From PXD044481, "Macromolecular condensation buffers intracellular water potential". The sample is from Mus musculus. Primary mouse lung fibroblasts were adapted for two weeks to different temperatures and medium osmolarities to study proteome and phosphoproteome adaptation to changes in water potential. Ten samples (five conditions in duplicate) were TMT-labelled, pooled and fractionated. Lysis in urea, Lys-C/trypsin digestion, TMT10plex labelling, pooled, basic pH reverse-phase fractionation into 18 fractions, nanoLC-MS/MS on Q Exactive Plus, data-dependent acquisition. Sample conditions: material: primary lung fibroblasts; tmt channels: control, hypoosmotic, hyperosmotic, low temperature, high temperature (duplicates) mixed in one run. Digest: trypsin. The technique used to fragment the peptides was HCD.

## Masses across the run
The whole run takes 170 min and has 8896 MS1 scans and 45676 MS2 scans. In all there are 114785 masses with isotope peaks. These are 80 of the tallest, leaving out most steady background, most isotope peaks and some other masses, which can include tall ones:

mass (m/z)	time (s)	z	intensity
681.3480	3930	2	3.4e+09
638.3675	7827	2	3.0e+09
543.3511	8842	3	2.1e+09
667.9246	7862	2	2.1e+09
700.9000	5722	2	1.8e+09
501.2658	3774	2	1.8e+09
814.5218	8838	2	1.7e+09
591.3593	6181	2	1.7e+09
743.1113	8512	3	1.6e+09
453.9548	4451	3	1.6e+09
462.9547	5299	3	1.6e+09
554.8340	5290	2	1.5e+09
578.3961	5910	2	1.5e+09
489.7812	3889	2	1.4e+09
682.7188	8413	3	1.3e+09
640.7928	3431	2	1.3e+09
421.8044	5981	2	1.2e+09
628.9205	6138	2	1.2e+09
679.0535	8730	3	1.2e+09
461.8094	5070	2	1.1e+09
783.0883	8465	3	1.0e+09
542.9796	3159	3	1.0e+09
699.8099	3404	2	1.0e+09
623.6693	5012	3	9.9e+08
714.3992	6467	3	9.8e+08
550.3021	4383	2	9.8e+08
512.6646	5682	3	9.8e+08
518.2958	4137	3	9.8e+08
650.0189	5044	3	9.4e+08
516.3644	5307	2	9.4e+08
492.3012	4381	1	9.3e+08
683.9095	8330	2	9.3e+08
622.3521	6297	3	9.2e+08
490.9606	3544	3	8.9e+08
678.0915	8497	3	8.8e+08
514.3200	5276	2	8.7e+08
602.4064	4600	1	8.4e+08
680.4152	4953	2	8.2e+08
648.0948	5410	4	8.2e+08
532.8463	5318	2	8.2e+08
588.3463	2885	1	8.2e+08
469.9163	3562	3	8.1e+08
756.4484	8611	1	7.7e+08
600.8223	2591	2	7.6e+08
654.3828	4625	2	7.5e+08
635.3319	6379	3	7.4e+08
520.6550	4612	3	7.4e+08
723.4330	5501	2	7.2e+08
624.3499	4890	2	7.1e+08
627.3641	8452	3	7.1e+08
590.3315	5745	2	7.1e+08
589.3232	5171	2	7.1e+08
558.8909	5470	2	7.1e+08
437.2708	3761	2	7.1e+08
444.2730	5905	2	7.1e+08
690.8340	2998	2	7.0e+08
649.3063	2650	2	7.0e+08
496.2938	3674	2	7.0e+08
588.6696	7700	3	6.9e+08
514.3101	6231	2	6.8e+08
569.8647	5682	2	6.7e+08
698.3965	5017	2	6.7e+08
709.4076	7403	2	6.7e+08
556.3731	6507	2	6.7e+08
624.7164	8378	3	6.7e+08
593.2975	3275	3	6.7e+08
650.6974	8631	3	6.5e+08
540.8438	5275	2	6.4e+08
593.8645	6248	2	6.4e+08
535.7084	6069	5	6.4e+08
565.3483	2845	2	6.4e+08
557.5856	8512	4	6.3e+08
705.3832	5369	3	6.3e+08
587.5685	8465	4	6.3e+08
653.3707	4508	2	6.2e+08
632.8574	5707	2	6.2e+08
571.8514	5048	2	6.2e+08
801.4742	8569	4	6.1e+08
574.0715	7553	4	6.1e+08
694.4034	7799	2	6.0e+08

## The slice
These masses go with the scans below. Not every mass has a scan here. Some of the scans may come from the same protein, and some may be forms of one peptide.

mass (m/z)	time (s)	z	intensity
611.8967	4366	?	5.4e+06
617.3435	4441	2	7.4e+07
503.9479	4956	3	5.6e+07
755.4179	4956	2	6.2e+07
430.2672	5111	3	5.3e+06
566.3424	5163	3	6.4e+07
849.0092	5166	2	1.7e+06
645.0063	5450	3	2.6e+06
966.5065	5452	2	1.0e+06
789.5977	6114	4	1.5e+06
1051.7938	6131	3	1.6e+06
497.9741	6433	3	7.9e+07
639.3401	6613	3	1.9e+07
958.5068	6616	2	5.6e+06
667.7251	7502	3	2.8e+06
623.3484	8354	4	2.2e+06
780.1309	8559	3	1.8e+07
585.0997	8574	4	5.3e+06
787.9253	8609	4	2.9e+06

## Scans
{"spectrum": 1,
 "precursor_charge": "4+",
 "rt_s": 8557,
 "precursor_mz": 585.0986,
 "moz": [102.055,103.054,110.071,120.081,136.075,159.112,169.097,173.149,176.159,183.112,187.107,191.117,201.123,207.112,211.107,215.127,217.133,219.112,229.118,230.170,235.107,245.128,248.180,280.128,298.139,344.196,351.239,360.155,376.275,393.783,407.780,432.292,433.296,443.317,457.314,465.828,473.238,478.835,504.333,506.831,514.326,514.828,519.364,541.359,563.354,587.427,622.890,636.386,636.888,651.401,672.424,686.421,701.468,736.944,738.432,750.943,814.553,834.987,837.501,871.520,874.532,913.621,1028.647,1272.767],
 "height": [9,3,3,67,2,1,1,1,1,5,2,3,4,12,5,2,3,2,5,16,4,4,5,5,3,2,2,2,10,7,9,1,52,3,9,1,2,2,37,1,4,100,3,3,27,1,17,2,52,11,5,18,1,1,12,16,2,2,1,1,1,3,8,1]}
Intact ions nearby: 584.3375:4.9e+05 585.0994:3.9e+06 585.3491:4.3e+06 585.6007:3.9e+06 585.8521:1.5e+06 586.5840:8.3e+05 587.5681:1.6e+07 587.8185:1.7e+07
Marked peaks:
y1 376.275
y2 433.296
y3 504.333
y4 651.401
y5 738.432
y6 837.501
b1 587.427
b2 701.468
b2(2+) 351.239
b3 814.553
b3(2+) 407.780
b4 913.621
b4(2+) 457.314
b5 1028.647
b5(2+) 514.828
b6(2+) 563.354
b7 1272.767
b7(2+) 636.888
b8(2+) 686.421
b9(2+) 750.943
b11-H2O(2+) 834.987
internal-VS-CO 159.112
internal-VS-H2O 169.097
internal-VS 187.107
internal-FA-CO 191.117
internal-VE-CO 201.123
internal-SF-CO 207.112
internal-VE-H2O 211.107
internal-PF-CO 217.133
internal-FA 219.112
internal-VE 229.118
internal-SF 235.107
internal-PF 245.128
internal-PFV 344.196
internal-DPF 360.155
internal-PFVE 473.238
E immonium 102.055
F immonium 120.081
whole tag 230.170
Candidates:
1. [TMT6plex]-K[TMT6plex]NLVDPFVEVSFAGK[TMT6plex]	almost certain, 99%

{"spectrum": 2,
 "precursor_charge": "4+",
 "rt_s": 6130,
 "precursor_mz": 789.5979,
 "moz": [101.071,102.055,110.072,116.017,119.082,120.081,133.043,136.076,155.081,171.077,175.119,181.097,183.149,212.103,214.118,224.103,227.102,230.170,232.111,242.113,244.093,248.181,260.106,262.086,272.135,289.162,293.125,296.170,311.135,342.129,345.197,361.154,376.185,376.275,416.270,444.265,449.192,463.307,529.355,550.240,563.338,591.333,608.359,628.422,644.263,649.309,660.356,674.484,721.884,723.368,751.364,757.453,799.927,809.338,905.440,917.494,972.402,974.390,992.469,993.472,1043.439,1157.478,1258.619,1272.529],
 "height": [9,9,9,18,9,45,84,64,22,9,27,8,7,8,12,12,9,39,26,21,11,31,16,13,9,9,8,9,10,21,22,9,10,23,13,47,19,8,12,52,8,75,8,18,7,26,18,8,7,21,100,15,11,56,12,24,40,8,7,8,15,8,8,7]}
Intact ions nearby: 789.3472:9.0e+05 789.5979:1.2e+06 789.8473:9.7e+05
Marked peaks:
y1 175.119
y2 289.162
y3 449.192
y4 550.240
y5 649.309
y6 809.338
y7 972.402
y8 1043.439
y9 1157.478
b1 345.197
b2 444.265
b3 591.333
b4 751.364
b6 905.440
b7 992.469
y2-NH3 272.135
a2 416.270
a3 563.338
a4 723.368
internal-PG 155.081
internal-PGS-H2O 224.103
internal-C[Carbamidomethyl]V-CO 232.111
internal-PGS 242.113
internal-DQ 244.093
internal-C[Carbamidomethyl]V 260.106
internal-TC[Carbamidomethyl] 262.086
internal-TC[Carbamidomethyl]V 361.154
Q immonium 101.071
F immonium 120.081
C(cam) immonium 133.043
Y immonium 136.076
whole tag 230.170
b7 13C 993.472
Candidates:
1. [TMT6plex]-DVFC[Carbamidomethyl]PGSSTC[Carbamidomethyl]VVDQTNNAYC[Carbamidomethyl]VTC[Carbamidomethyl]NR selected as M+2	highly likely, 95%

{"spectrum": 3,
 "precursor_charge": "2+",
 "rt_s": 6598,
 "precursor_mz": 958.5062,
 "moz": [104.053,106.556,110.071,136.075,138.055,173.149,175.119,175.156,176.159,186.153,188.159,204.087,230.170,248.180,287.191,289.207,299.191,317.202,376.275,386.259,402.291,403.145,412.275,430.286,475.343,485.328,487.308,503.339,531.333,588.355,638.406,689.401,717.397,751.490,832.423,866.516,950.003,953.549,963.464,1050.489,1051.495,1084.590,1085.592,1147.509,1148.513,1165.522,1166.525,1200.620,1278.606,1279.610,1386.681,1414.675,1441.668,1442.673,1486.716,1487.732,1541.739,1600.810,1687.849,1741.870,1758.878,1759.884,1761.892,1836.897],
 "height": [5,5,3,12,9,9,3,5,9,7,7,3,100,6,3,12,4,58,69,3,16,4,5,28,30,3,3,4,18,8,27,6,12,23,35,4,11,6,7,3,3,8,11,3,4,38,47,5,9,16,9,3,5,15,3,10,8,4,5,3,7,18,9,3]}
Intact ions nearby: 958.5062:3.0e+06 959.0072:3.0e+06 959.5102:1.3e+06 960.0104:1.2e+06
Marked peaks:
y1 376.275
y2 475.343
y3 638.406
y4 751.490
y5 866.516
y6 953.549
y7 1084.590
y11 1486.716
b1 317.202
b2 430.286
b3 531.333
b4 588.355
b5 717.397
b6 832.423
b7 963.464
b8 1050.489
b9 1165.522
b10 1278.606
b11 1441.668
b2-H2O 412.275
b9-H2O 1147.509
a1 289.207
a2 402.291
a3 503.339
a5 689.401
internal-TGED 403.145
M immonium 104.053
Y immonium 136.075
whole tag 230.170
b8 13C 1051.495
b9-H2O 13C 1148.513
b9 13C 1166.525
Candidates:
1. [TMT6plex]-SITGEDMSDIYVK[TMT6plex]	almost certain, 99%

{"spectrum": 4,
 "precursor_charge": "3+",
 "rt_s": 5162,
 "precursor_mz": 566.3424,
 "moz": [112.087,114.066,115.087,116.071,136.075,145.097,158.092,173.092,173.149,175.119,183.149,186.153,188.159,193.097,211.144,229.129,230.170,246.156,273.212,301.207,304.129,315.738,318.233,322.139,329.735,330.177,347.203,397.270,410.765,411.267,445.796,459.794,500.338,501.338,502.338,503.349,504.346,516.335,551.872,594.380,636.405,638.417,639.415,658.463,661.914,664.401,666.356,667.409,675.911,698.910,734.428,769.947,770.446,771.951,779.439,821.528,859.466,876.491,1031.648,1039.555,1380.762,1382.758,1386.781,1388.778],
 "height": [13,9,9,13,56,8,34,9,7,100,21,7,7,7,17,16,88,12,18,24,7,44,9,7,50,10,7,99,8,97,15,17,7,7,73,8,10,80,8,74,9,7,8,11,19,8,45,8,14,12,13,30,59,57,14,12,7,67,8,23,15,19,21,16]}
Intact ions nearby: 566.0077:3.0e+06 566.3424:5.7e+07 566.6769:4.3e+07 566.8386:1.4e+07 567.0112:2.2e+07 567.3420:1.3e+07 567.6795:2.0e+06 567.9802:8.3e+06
Marked peaks:
y1 175.119
y2 246.156
y3 347.203
y6 666.356
y7 779.439
y8 876.491
y9 1039.555
y10(2+) 698.910
b1 301.207
b2 658.463
b2(2+) 329.735
b3 821.528
b3(2+) 411.267
b4(2+) 459.794
b5(2+) 516.335
b7(2+) 594.380
b8(2+) 675.911
y1-NH3 158.092
y2-NH3 229.129
y3-NH3 330.177
y8-NH3 859.466
a1 273.212
internal-TA-CO 145.097
internal-TA 173.092
internal-PI-CO 183.149
internal-PI 211.144
internal-GYT-H2O 304.129
internal-GYT 322.139
R-NH3 immonium 112.087
Y immonium 136.075
whole tag 230.170
Candidates:
1. [TMT6plex]-AK[TMT6plex]YPIVGYTAR	almost certain, 99%

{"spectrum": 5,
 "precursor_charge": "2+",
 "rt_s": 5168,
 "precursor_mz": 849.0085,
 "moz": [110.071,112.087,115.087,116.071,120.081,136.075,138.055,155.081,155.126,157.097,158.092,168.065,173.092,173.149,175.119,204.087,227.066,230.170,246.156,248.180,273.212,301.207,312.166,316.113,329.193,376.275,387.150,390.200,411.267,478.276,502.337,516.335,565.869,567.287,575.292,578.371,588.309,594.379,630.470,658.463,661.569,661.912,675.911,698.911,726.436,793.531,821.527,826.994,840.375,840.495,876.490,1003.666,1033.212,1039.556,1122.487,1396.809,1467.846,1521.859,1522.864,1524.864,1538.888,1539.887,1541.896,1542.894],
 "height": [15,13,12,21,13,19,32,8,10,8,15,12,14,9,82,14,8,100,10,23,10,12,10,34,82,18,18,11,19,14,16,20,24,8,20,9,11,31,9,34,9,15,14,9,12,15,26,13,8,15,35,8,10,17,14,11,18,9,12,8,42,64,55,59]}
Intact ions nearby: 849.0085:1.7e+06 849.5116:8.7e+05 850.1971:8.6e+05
The same neutral mass as scan 4, in a different charge state and at about the same time. Recurring here: scan 4's b5(2+), b7(2+), b8(2+), y1, y2, y8, y9 and y10(2+).
Marked peaks:
y1 175.119
y2 246.156
y5 567.287
y8 876.490
y9 1039.556
y10 1396.809
y10(2+) 698.911
b1 301.207
b2 658.463
b3 821.527
b5(2+) 516.335
b6(2+) 565.869
b7(2+) 594.379
b8(2+) 675.911
b9(2+) 726.436
y1-NH3 158.092
y3-H2O 329.193
a1 273.212
a2 630.470
a3 793.531
p-NH3(2+) 840.495
R-NH3 immonium 112.087
Y immonium 136.075
whole tag 230.170
Candidates:
1. [TMT6plex]-AK[TMT6plex]YPIVGYTAR	almost certain, 99%

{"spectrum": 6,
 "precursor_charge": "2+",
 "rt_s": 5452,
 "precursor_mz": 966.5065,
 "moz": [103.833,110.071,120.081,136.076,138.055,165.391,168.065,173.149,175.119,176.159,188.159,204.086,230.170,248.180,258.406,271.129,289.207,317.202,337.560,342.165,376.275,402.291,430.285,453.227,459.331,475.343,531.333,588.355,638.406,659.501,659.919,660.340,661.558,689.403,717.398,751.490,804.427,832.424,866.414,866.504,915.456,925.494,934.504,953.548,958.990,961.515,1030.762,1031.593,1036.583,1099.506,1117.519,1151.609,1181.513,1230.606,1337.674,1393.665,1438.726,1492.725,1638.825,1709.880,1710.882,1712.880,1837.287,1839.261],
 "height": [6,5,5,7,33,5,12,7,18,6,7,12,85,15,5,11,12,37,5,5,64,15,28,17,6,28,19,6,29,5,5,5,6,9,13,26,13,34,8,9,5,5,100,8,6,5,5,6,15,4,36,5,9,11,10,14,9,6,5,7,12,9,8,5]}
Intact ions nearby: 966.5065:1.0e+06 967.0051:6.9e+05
Relative to scan 3, this peptide measures about 16.00 Da heavier. Recurring here: that scan's b4, b5, b6, y1, y2, y3, y4 and y6. Moved by the same mass: that scan's b9 to 1181.513.
Marked peaks:
y1 376.275
y2 475.343
y3 638.406
y4 751.490
y6 953.548
b1 317.202
b2 430.285
b3 531.333
b4 588.355
b5 717.398
b6 832.424
b9 1181.513
y7-CH4SO 1036.583
y8-CH4SO 1151.609
y10-CH4SO 1337.674
y11-CH4SO 1438.726
b7-CH4SO 915.456
b9-CH4SO 1117.519
b10-CH4SO 1230.606
b11-CH4SO 1393.665
b12-CH4SO 1492.725
a1 289.207
a2 402.291
a5 689.403
a6 804.427
p-CH4SO(2+) 934.504
Y immonium 136.076
whole tag 230.170
Candidates:
1. [TMT6plex]-SITGEDM[Oxidation]SDIYVK[TMT6plex]	almost certain, 99%

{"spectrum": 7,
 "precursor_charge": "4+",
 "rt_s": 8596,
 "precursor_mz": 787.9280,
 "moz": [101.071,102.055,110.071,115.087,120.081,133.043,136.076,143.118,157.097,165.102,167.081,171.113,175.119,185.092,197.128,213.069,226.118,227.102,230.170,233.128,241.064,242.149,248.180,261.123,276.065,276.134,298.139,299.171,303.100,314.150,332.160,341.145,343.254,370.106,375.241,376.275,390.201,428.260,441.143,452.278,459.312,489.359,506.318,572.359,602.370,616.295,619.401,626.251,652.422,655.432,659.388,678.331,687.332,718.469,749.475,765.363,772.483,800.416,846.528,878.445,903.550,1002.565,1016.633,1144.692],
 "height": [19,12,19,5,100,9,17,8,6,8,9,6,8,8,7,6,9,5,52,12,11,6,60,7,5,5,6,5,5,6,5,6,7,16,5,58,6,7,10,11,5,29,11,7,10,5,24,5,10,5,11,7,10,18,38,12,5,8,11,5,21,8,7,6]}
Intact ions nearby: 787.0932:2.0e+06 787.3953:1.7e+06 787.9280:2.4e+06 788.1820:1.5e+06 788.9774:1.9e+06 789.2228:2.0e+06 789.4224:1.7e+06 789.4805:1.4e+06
Marked peaks:
y1 376.275
y2 489.359
y3 652.422
y4 749.475
y4(2+) 375.241
b1 343.254
b2 506.318
b3 619.401
b4 718.469
b5 846.528
b6 903.550
b7 1016.633
b8 1144.692
internal-QGL 299.171
internal-PQD 341.145
internal-PQDNNG 626.251
Q immonium 101.071
C(cam) immonium 133.043
Y immonium 136.076
whole tag 230.170
Candidates:
1. [TMT6plex]-IYIVQGLQLQPQDNNGLC[Carbamidomethyl]DPYIK[TMT6plex] selected as M+1	highly likely, 90%
2. [TMT6plex]-IYIVQGLQLQPQDNN[Deamidated]GLC[Carbamidomethyl]DPYIK[TMT6plex]	less likely, 10%
Either deamidation, or the instrument picked a heavier isotope.

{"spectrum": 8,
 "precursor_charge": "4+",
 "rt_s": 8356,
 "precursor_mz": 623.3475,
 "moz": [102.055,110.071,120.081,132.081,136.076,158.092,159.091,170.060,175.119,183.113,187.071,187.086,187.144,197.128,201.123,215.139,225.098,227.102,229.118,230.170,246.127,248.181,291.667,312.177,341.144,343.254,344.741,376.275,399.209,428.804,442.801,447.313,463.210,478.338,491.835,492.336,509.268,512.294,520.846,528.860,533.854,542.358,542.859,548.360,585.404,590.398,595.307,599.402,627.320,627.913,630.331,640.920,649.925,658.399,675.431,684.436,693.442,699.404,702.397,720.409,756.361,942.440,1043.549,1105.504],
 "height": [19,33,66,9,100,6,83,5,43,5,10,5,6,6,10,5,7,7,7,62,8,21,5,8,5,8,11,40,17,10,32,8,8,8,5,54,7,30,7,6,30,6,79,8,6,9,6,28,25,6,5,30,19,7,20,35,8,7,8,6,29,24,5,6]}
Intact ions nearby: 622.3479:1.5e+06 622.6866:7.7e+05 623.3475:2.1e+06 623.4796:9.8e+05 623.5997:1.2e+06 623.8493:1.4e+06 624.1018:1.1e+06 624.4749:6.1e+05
Marked peaks:
y1 175.119
y2 312.177
y3 399.209
y4 512.294
y5 627.320
y6 756.361
y7 942.440
y8 1105.504
b2(2+) 344.741
b4(2+) 442.801
b5(2+) 492.336
b6(2+) 542.859
b7(2+) 599.402
b8(2+) 649.925
b9(2+) 693.442
y1-NH3 158.092
y7-NH3(2+) 463.210
b6-H2O(2+) 533.854
b7-H2O(2+) 590.398
b8-H2O(2+) 640.920
b9-H2O(2+) 684.436
internal-VT-H2O 183.113
internal-TL-CO 187.144
internal-PV 197.128
internal-VT 201.123
internal-TL 215.139
internal-SH 225.098
internal-DI 229.118
E immonium 102.055
H immonium 110.071
Y immonium 136.076
W immonium 159.091
whole tag 230.170
Candidates:
1. [TMT6plex]-TK[TMT6plex]PVVTLTSYWEDISHR	almost certain, 99%

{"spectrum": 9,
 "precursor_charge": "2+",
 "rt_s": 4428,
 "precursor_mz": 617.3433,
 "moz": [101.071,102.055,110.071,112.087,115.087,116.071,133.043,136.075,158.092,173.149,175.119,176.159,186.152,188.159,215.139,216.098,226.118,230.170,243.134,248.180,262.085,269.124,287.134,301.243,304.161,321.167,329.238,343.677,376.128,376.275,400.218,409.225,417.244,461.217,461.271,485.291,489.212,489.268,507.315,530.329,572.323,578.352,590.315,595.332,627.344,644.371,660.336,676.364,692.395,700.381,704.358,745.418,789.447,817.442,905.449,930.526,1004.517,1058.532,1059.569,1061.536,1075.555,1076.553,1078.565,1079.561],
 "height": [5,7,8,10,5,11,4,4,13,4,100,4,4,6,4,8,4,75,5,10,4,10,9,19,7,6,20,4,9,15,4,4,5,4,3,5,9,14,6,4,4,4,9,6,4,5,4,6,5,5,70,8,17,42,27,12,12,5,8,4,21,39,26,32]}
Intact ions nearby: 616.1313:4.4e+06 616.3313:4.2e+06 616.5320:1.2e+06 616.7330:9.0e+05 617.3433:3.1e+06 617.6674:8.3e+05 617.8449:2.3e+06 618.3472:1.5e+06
Marked peaks:
y1 175.119
y2 304.161
y3 417.244
y4 530.329
y5 644.371
y6 745.418
y7 905.449
b1 329.238
b2 489.268
b3 590.315
b4 704.358
b5 817.442
b6 930.526
b7 1059.569
y1-NH3 158.092
y2-NH3 287.134
y3-NH3 400.218
y5-NH3 627.344
a1 301.243
a2 461.271
a4 676.364
a5 789.447
internal-IE-CO 215.139
internal-TN 216.098
internal-IE 243.134
internal-C[Carbamidomethyl]T 262.085
internal-C[Carbamidomethyl]TN 376.128
internal-C[Carbamidomethyl]TNI 489.212
E immonium 102.055
R-NH3 immonium 112.087
C(cam) immonium 133.043
whole tag 230.170
Candidates:
1. [TMT6plex]-VC[Carbamidomethyl]TNIIER	almost certain, 99%

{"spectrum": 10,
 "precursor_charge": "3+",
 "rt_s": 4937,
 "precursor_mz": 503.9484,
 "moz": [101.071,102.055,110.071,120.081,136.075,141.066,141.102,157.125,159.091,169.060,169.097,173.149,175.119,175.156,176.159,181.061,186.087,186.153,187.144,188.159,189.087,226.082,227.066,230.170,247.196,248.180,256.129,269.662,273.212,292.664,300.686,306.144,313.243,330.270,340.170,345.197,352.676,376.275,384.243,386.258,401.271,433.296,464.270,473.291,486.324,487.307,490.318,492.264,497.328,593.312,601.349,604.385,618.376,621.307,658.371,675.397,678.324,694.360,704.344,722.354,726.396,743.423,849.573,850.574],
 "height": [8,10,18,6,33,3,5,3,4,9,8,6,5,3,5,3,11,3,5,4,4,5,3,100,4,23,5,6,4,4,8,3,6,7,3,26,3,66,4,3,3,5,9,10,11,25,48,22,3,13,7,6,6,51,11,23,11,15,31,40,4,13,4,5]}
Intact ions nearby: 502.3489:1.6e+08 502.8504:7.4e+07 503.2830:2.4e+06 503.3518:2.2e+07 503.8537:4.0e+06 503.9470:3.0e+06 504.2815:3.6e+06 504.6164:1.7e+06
Marked peaks:
y1 376.275
y2 490.318
y3 618.376
y4 675.397
b1 345.197
b2 492.264
b3 621.307
b4 722.354
y2-NH3 473.291
y3-NH3 601.349
y4-NH3 658.371
b4-H2O 704.344
a2 464.270
a3 593.312
a4 694.360
internal-GQ 186.087
Q immonium 101.071
E immonium 102.055
F immonium 120.081
whole tag 230.170
Candidates:
1. [TMT6plex]-DFETIGQNK[TMT6plex]	almost certain, 99%

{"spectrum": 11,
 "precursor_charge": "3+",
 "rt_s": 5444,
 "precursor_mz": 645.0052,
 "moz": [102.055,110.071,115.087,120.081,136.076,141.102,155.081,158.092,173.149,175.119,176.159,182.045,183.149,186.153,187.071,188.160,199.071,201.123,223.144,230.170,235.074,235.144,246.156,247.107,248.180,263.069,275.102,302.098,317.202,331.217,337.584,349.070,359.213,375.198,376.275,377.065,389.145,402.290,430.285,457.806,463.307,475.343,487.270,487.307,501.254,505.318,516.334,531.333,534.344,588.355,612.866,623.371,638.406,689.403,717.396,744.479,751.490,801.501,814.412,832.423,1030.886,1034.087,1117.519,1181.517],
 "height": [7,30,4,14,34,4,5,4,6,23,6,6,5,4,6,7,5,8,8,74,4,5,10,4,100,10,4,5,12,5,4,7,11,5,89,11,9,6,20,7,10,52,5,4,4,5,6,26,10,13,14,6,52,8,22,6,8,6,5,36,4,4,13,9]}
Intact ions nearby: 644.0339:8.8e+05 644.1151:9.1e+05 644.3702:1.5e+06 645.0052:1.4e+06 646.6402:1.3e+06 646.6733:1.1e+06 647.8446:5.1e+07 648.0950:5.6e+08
Marked peaks:
y1 376.275
y2 475.343
y3 638.406
y4 751.490
b1 317.202
b2 430.285
b3 531.333
b4 588.355
b5 717.396
b6 832.423
b9 1181.517
b6-H2O 814.412
b9-CH4SO 1117.519
a2 402.290
a5 689.403
internal-GE 187.071
internal-M[Oxidation]S 235.074
internal-DM[Oxidation] 263.069
internal-GED 302.098
E immonium 102.055
Y immonium 136.076
whole tag 230.170
Candidates:
1. [TMT6plex]-SITGEDM[Oxidation]SDIYVK[TMT6plex] selected as M+1	almost certain, 99%

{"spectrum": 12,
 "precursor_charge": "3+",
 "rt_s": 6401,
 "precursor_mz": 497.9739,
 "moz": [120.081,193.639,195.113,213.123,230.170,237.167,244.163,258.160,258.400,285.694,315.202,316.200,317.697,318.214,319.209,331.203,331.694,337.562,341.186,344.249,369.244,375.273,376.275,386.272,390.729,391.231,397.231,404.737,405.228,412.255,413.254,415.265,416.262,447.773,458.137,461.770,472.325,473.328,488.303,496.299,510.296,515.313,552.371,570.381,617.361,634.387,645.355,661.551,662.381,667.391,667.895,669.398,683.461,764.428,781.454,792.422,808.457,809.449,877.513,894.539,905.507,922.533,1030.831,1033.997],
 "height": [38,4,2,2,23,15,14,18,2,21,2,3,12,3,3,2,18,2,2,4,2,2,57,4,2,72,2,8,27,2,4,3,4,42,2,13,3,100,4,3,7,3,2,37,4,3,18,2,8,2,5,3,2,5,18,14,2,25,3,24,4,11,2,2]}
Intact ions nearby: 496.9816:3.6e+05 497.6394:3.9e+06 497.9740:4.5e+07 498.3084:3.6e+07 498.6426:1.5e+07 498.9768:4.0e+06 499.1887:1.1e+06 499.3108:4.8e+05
Marked peaks:
y1 376.275
y2 473.328
y2(2+) 237.167
y3 570.381
y3(2+) 285.694
y4 683.461
b1 386.272
b1(2+) 193.639
b2 515.313
b2(2+) 258.160
b3 662.381
b3(2+) 331.694
b4 809.449
b4(2+) 405.228
b5 922.533
b5(2+) 461.770
b6(2+) 510.296
y3-H2O 552.371
b3-NH3 645.355
b4-NH3 792.422
b5-NH3 905.507
a3 634.387
a4 781.454
a5 894.539
internal-PP 195.113
F immonium 120.081
whole tag 230.170
Candidates:
1. [TMT6plex]-REFFLPPK[TMT6plex]	almost certain, 99%

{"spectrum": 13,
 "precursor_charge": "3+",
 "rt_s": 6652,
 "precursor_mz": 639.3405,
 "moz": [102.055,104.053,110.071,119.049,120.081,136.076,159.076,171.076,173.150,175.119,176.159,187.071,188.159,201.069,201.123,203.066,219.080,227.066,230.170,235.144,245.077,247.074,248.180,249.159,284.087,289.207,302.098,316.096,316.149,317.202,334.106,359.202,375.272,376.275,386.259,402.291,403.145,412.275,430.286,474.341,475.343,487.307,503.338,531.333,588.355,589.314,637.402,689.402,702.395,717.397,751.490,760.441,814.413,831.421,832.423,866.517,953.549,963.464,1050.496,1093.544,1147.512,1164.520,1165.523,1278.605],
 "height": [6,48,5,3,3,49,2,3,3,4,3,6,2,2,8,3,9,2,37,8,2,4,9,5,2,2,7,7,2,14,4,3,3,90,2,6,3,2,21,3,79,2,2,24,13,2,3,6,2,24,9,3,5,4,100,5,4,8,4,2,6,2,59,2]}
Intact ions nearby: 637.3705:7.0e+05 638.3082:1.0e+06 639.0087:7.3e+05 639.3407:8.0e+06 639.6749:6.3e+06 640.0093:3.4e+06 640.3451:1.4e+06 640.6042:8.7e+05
The same neutral mass as scan 3, at another charge. Recurring here: scan 3's b8, b9, b10, y1, y2, y4, y5 and y6.
Marked peaks:
y1 376.275
y2 475.343
y4 751.490
y5 866.517
y6 953.549
b1 317.202
b2 430.286
b3 531.333
b4 588.355
b5 717.397
b6 832.423
b7 963.464
b8 1050.496
b9 1165.523
b10 1278.605
b2-H2O 412.275
b6-H2O 814.413
b9-H2O 1147.512
a1 289.207
a2 402.291
a3 503.338
a5 689.402
internal-TG 159.076
internal-GE 187.071
internal-MS-H2O 201.069
internal-SD 203.066
internal-MS 219.080
internal-ED-H2O 227.066
internal-ED 245.077
internal-DM 247.074
internal-GED-H2O 284.087
internal-GED 302.098
internal-DMS-H2O 316.096
internal-SDI 316.149
internal-DMS 334.106
internal-TGED 403.145
E immonium 102.055
M immonium 104.053
Y immonium 136.076
whole tag 230.170
Candidates:
1. [TMT6plex]-SITGEDMSDIYVK[TMT6plex]	almost certain, 99%

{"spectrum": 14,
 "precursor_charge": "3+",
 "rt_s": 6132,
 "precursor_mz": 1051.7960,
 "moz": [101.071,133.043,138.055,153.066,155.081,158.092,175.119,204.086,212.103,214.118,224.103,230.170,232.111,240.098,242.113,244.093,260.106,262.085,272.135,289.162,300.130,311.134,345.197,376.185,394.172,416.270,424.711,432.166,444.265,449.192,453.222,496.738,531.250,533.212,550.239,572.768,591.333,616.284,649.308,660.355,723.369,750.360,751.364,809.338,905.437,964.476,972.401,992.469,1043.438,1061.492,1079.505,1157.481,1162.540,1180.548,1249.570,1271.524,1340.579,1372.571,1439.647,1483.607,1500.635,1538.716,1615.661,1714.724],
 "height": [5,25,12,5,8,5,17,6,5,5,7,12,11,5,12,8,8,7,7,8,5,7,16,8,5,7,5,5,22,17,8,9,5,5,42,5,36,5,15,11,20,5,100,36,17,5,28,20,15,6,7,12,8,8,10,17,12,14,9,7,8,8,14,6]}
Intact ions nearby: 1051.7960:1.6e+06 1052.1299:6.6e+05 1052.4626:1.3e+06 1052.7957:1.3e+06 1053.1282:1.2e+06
Marked peaks:
y1 175.119
y2 289.162
y3 449.192
y4 550.239
y5 649.308
y6 809.338
y7 972.401
y8 1043.438
y9 1157.481
y10 1271.524
y11 1372.571
y12 1500.635
y13 1615.661
y14 1714.724
b1 345.197
b2 444.265
b3 591.333
b4 751.364
b6 905.437
b7 992.469
b8 1079.505
b9 1180.548
b10 1340.579
b11 1439.647
b12 1538.716
y1-NH3 158.092
y2-NH3 272.135
y3-NH3 432.166
y4-NH3 533.212
y12-NH3 1483.607
b8-H2O 1061.492
b9-H2O 1162.540
a2 416.270
a4 723.369
a7 964.476
internal-PG 155.081
internal-PGS-H2O 224.103
internal-C[Carbamidomethyl]V-CO 232.111
internal-PGS 242.113
internal-DQ 244.093
internal-C[Carbamidomethyl]V 260.106
internal-TC[Carbamidomethyl] 262.085
internal-NNA 300.130
Q immonium 101.071
C(cam) immonium 133.043
whole tag 230.170
Candidates:
1. [TMT6plex]-DVFC[Carbamidomethyl]PGSSTC[Carbamidomethyl]VVDQTNNAYC[Carbamidomethyl]VTC[Carbamidomethyl]NR	almost certain, 99%

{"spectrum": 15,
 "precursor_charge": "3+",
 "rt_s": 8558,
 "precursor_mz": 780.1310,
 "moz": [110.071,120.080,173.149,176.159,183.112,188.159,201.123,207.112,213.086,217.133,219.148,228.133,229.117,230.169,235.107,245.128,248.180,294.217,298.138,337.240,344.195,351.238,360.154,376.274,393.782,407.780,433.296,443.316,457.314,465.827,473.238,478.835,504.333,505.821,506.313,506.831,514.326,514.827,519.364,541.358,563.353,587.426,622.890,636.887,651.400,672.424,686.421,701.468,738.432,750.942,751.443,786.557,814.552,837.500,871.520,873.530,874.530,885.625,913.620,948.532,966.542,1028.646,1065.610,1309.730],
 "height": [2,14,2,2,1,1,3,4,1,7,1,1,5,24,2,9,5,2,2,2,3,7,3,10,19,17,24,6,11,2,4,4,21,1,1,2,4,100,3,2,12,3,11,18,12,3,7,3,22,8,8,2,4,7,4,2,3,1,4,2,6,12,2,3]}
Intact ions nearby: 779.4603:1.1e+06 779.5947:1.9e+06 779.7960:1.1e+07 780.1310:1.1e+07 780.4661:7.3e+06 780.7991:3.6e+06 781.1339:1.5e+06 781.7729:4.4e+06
Marked peaks:
y1 376.274
y2 433.296
y3 504.333
y4 651.400
y5 738.432
y6 837.500
y7 966.542
y8 1065.610
y10 1309.730
b1 587.426
b1(2+) 294.217
b2 701.468
b2(2+) 351.238
b3 814.552
b3(2+) 407.780
b4 913.620
b4(2+) 457.314
b5 1028.646
b5(2+) 514.827
b6(2+) 563.353
b7(2+) 636.887
b8(2+) 686.421
b9(2+) 750.942
y7-H2O 948.532
b5-H2O(2+) 505.821
b5-NH3(2+) 506.313
a3 786.557
a4 885.625
internal-VE-CO 201.123
internal-SF-CO 207.112
internal-DP 213.086
internal-PF-CO 217.133
internal-NL 228.133
internal-VE 229.117
internal-SF 235.107
internal-PF 245.128
internal-PFV 344.195
internal-DPF 360.154
internal-PFVE 473.238
F immonium 120.080
whole tag 230.169
b9(2+) 13C 751.443
Candidates:
1. [TMT6plex]-K[TMT6plex]NLVDPFVEVSFAGK[TMT6plex] selected as M+1	almost certain, 99%

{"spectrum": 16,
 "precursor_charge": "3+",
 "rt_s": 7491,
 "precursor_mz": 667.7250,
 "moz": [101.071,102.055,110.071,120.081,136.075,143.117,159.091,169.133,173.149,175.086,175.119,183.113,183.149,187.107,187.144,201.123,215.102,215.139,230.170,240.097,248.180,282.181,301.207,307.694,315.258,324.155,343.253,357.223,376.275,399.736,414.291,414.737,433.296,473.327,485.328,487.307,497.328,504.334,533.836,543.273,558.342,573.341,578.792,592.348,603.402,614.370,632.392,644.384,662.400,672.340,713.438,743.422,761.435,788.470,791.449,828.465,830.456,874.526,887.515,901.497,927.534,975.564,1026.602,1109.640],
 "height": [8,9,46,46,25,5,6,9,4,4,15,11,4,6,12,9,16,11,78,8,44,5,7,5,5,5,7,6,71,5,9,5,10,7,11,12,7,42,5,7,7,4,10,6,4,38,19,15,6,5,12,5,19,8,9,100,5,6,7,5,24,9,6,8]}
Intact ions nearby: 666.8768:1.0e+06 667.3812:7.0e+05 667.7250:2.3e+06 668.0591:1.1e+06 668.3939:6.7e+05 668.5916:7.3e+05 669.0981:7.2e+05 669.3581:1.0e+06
Marked peaks:
y1 376.275
y2 504.334
y3 632.392
y4 761.435
y5 874.526
y6 975.564
b1 301.207
b2 414.291
b3 485.328
b4 614.370
b5 713.438
b6 828.465
b7 927.534
b8 1026.602
y2-NH3 487.307
y4-H2O 743.422
b9-H2O 1109.640
internal-VT-H2O 183.113
internal-VD-CO 187.107
internal-TL-CO 187.144
internal-VT 201.123
internal-VD 215.102
internal-TL 215.139
Q immonium 101.071
E immonium 102.055
whole tag 230.170
Candidates:
1. [TMT6plex]-ALAEVDVVTLEQQK[TMT6plex]	almost certain, 99%

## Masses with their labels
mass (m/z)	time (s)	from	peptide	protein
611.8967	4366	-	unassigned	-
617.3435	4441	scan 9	[TMT6plex]-VC[Carbamidomethyl]TNIIER	Myof
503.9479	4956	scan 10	[TMT6plex]-DFETIGQNK[TMT6plex]	Myof
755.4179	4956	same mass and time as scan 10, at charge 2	[TMT6plex]-DFETIGQNK[TMT6plex]	Myof
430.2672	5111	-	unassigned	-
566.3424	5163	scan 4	[TMT6plex]-AK[TMT6plex]YPIVGYTAR	Nenf
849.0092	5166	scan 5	[TMT6plex]-AK[TMT6plex]YPIVGYTAR	Nenf
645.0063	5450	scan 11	[TMT6plex]-SITGEDM[Oxidation]SDIYVK[TMT6plex] selected as M+1	Myof
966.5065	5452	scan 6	[TMT6plex]-SITGEDM[Oxidation]SDIYVK[TMT6plex]	Myof
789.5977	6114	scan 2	[TMT6plex]-DVFC[Carbamidomethyl]PGSSTC[Carbamidomethyl]VVDQTNNAYC[Carbamidomethyl]VTC[Carbamidomethyl]NR selected as M+2	Fst
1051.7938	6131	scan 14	[TMT6plex]-DVFC[Carbamidomethyl]PGSSTC[Carbamidomethyl]VVDQTNNAYC[Carbamidomethyl]VTC[Carbamidomethyl]NR	Fst
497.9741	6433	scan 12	[TMT6plex]-REFFLPPK[TMT6plex]	Myof
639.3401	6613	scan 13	[TMT6plex]-SITGEDMSDIYVK[TMT6plex]	Myof
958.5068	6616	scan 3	[TMT6plex]-SITGEDMSDIYVK[TMT6plex]	Myof
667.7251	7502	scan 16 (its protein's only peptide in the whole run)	[TMT6plex]-ALAEVDVVTLEQQK[TMT6plex]	Wdr46 (rests on one peptide)
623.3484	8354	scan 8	[TMT6plex]-TK[TMT6plex]PVVTLTSYWEDISHR	Myof
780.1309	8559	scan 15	[TMT6plex]-K[TMT6plex]NLVDPFVEVSFAGK[TMT6plex] selected as M+1	Myof (or a close relative)
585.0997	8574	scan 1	[TMT6plex]-K[TMT6plex]NLVDPFVEVSFAGK[TMT6plex]	Myof (or a close relative)
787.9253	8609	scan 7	[TMT6plex]-IYIVQGLQLQPQDNNGLC[Carbamidomethyl]DPYIK[TMT6plex] selected as M+1	Myof

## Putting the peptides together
- Scans 1, 3, 6, 7, 8, 9, 10, 11, 12, 13 and 15: 7 peptides of Myoferlin (Myof, Q69ZN7). These scans cover residues 71-79, 392-406, 408-415, 624-640, 883-890, 1544-1566 and 1793-1805 of its 2048 residues. 1 of the peptides could also come from a close relative.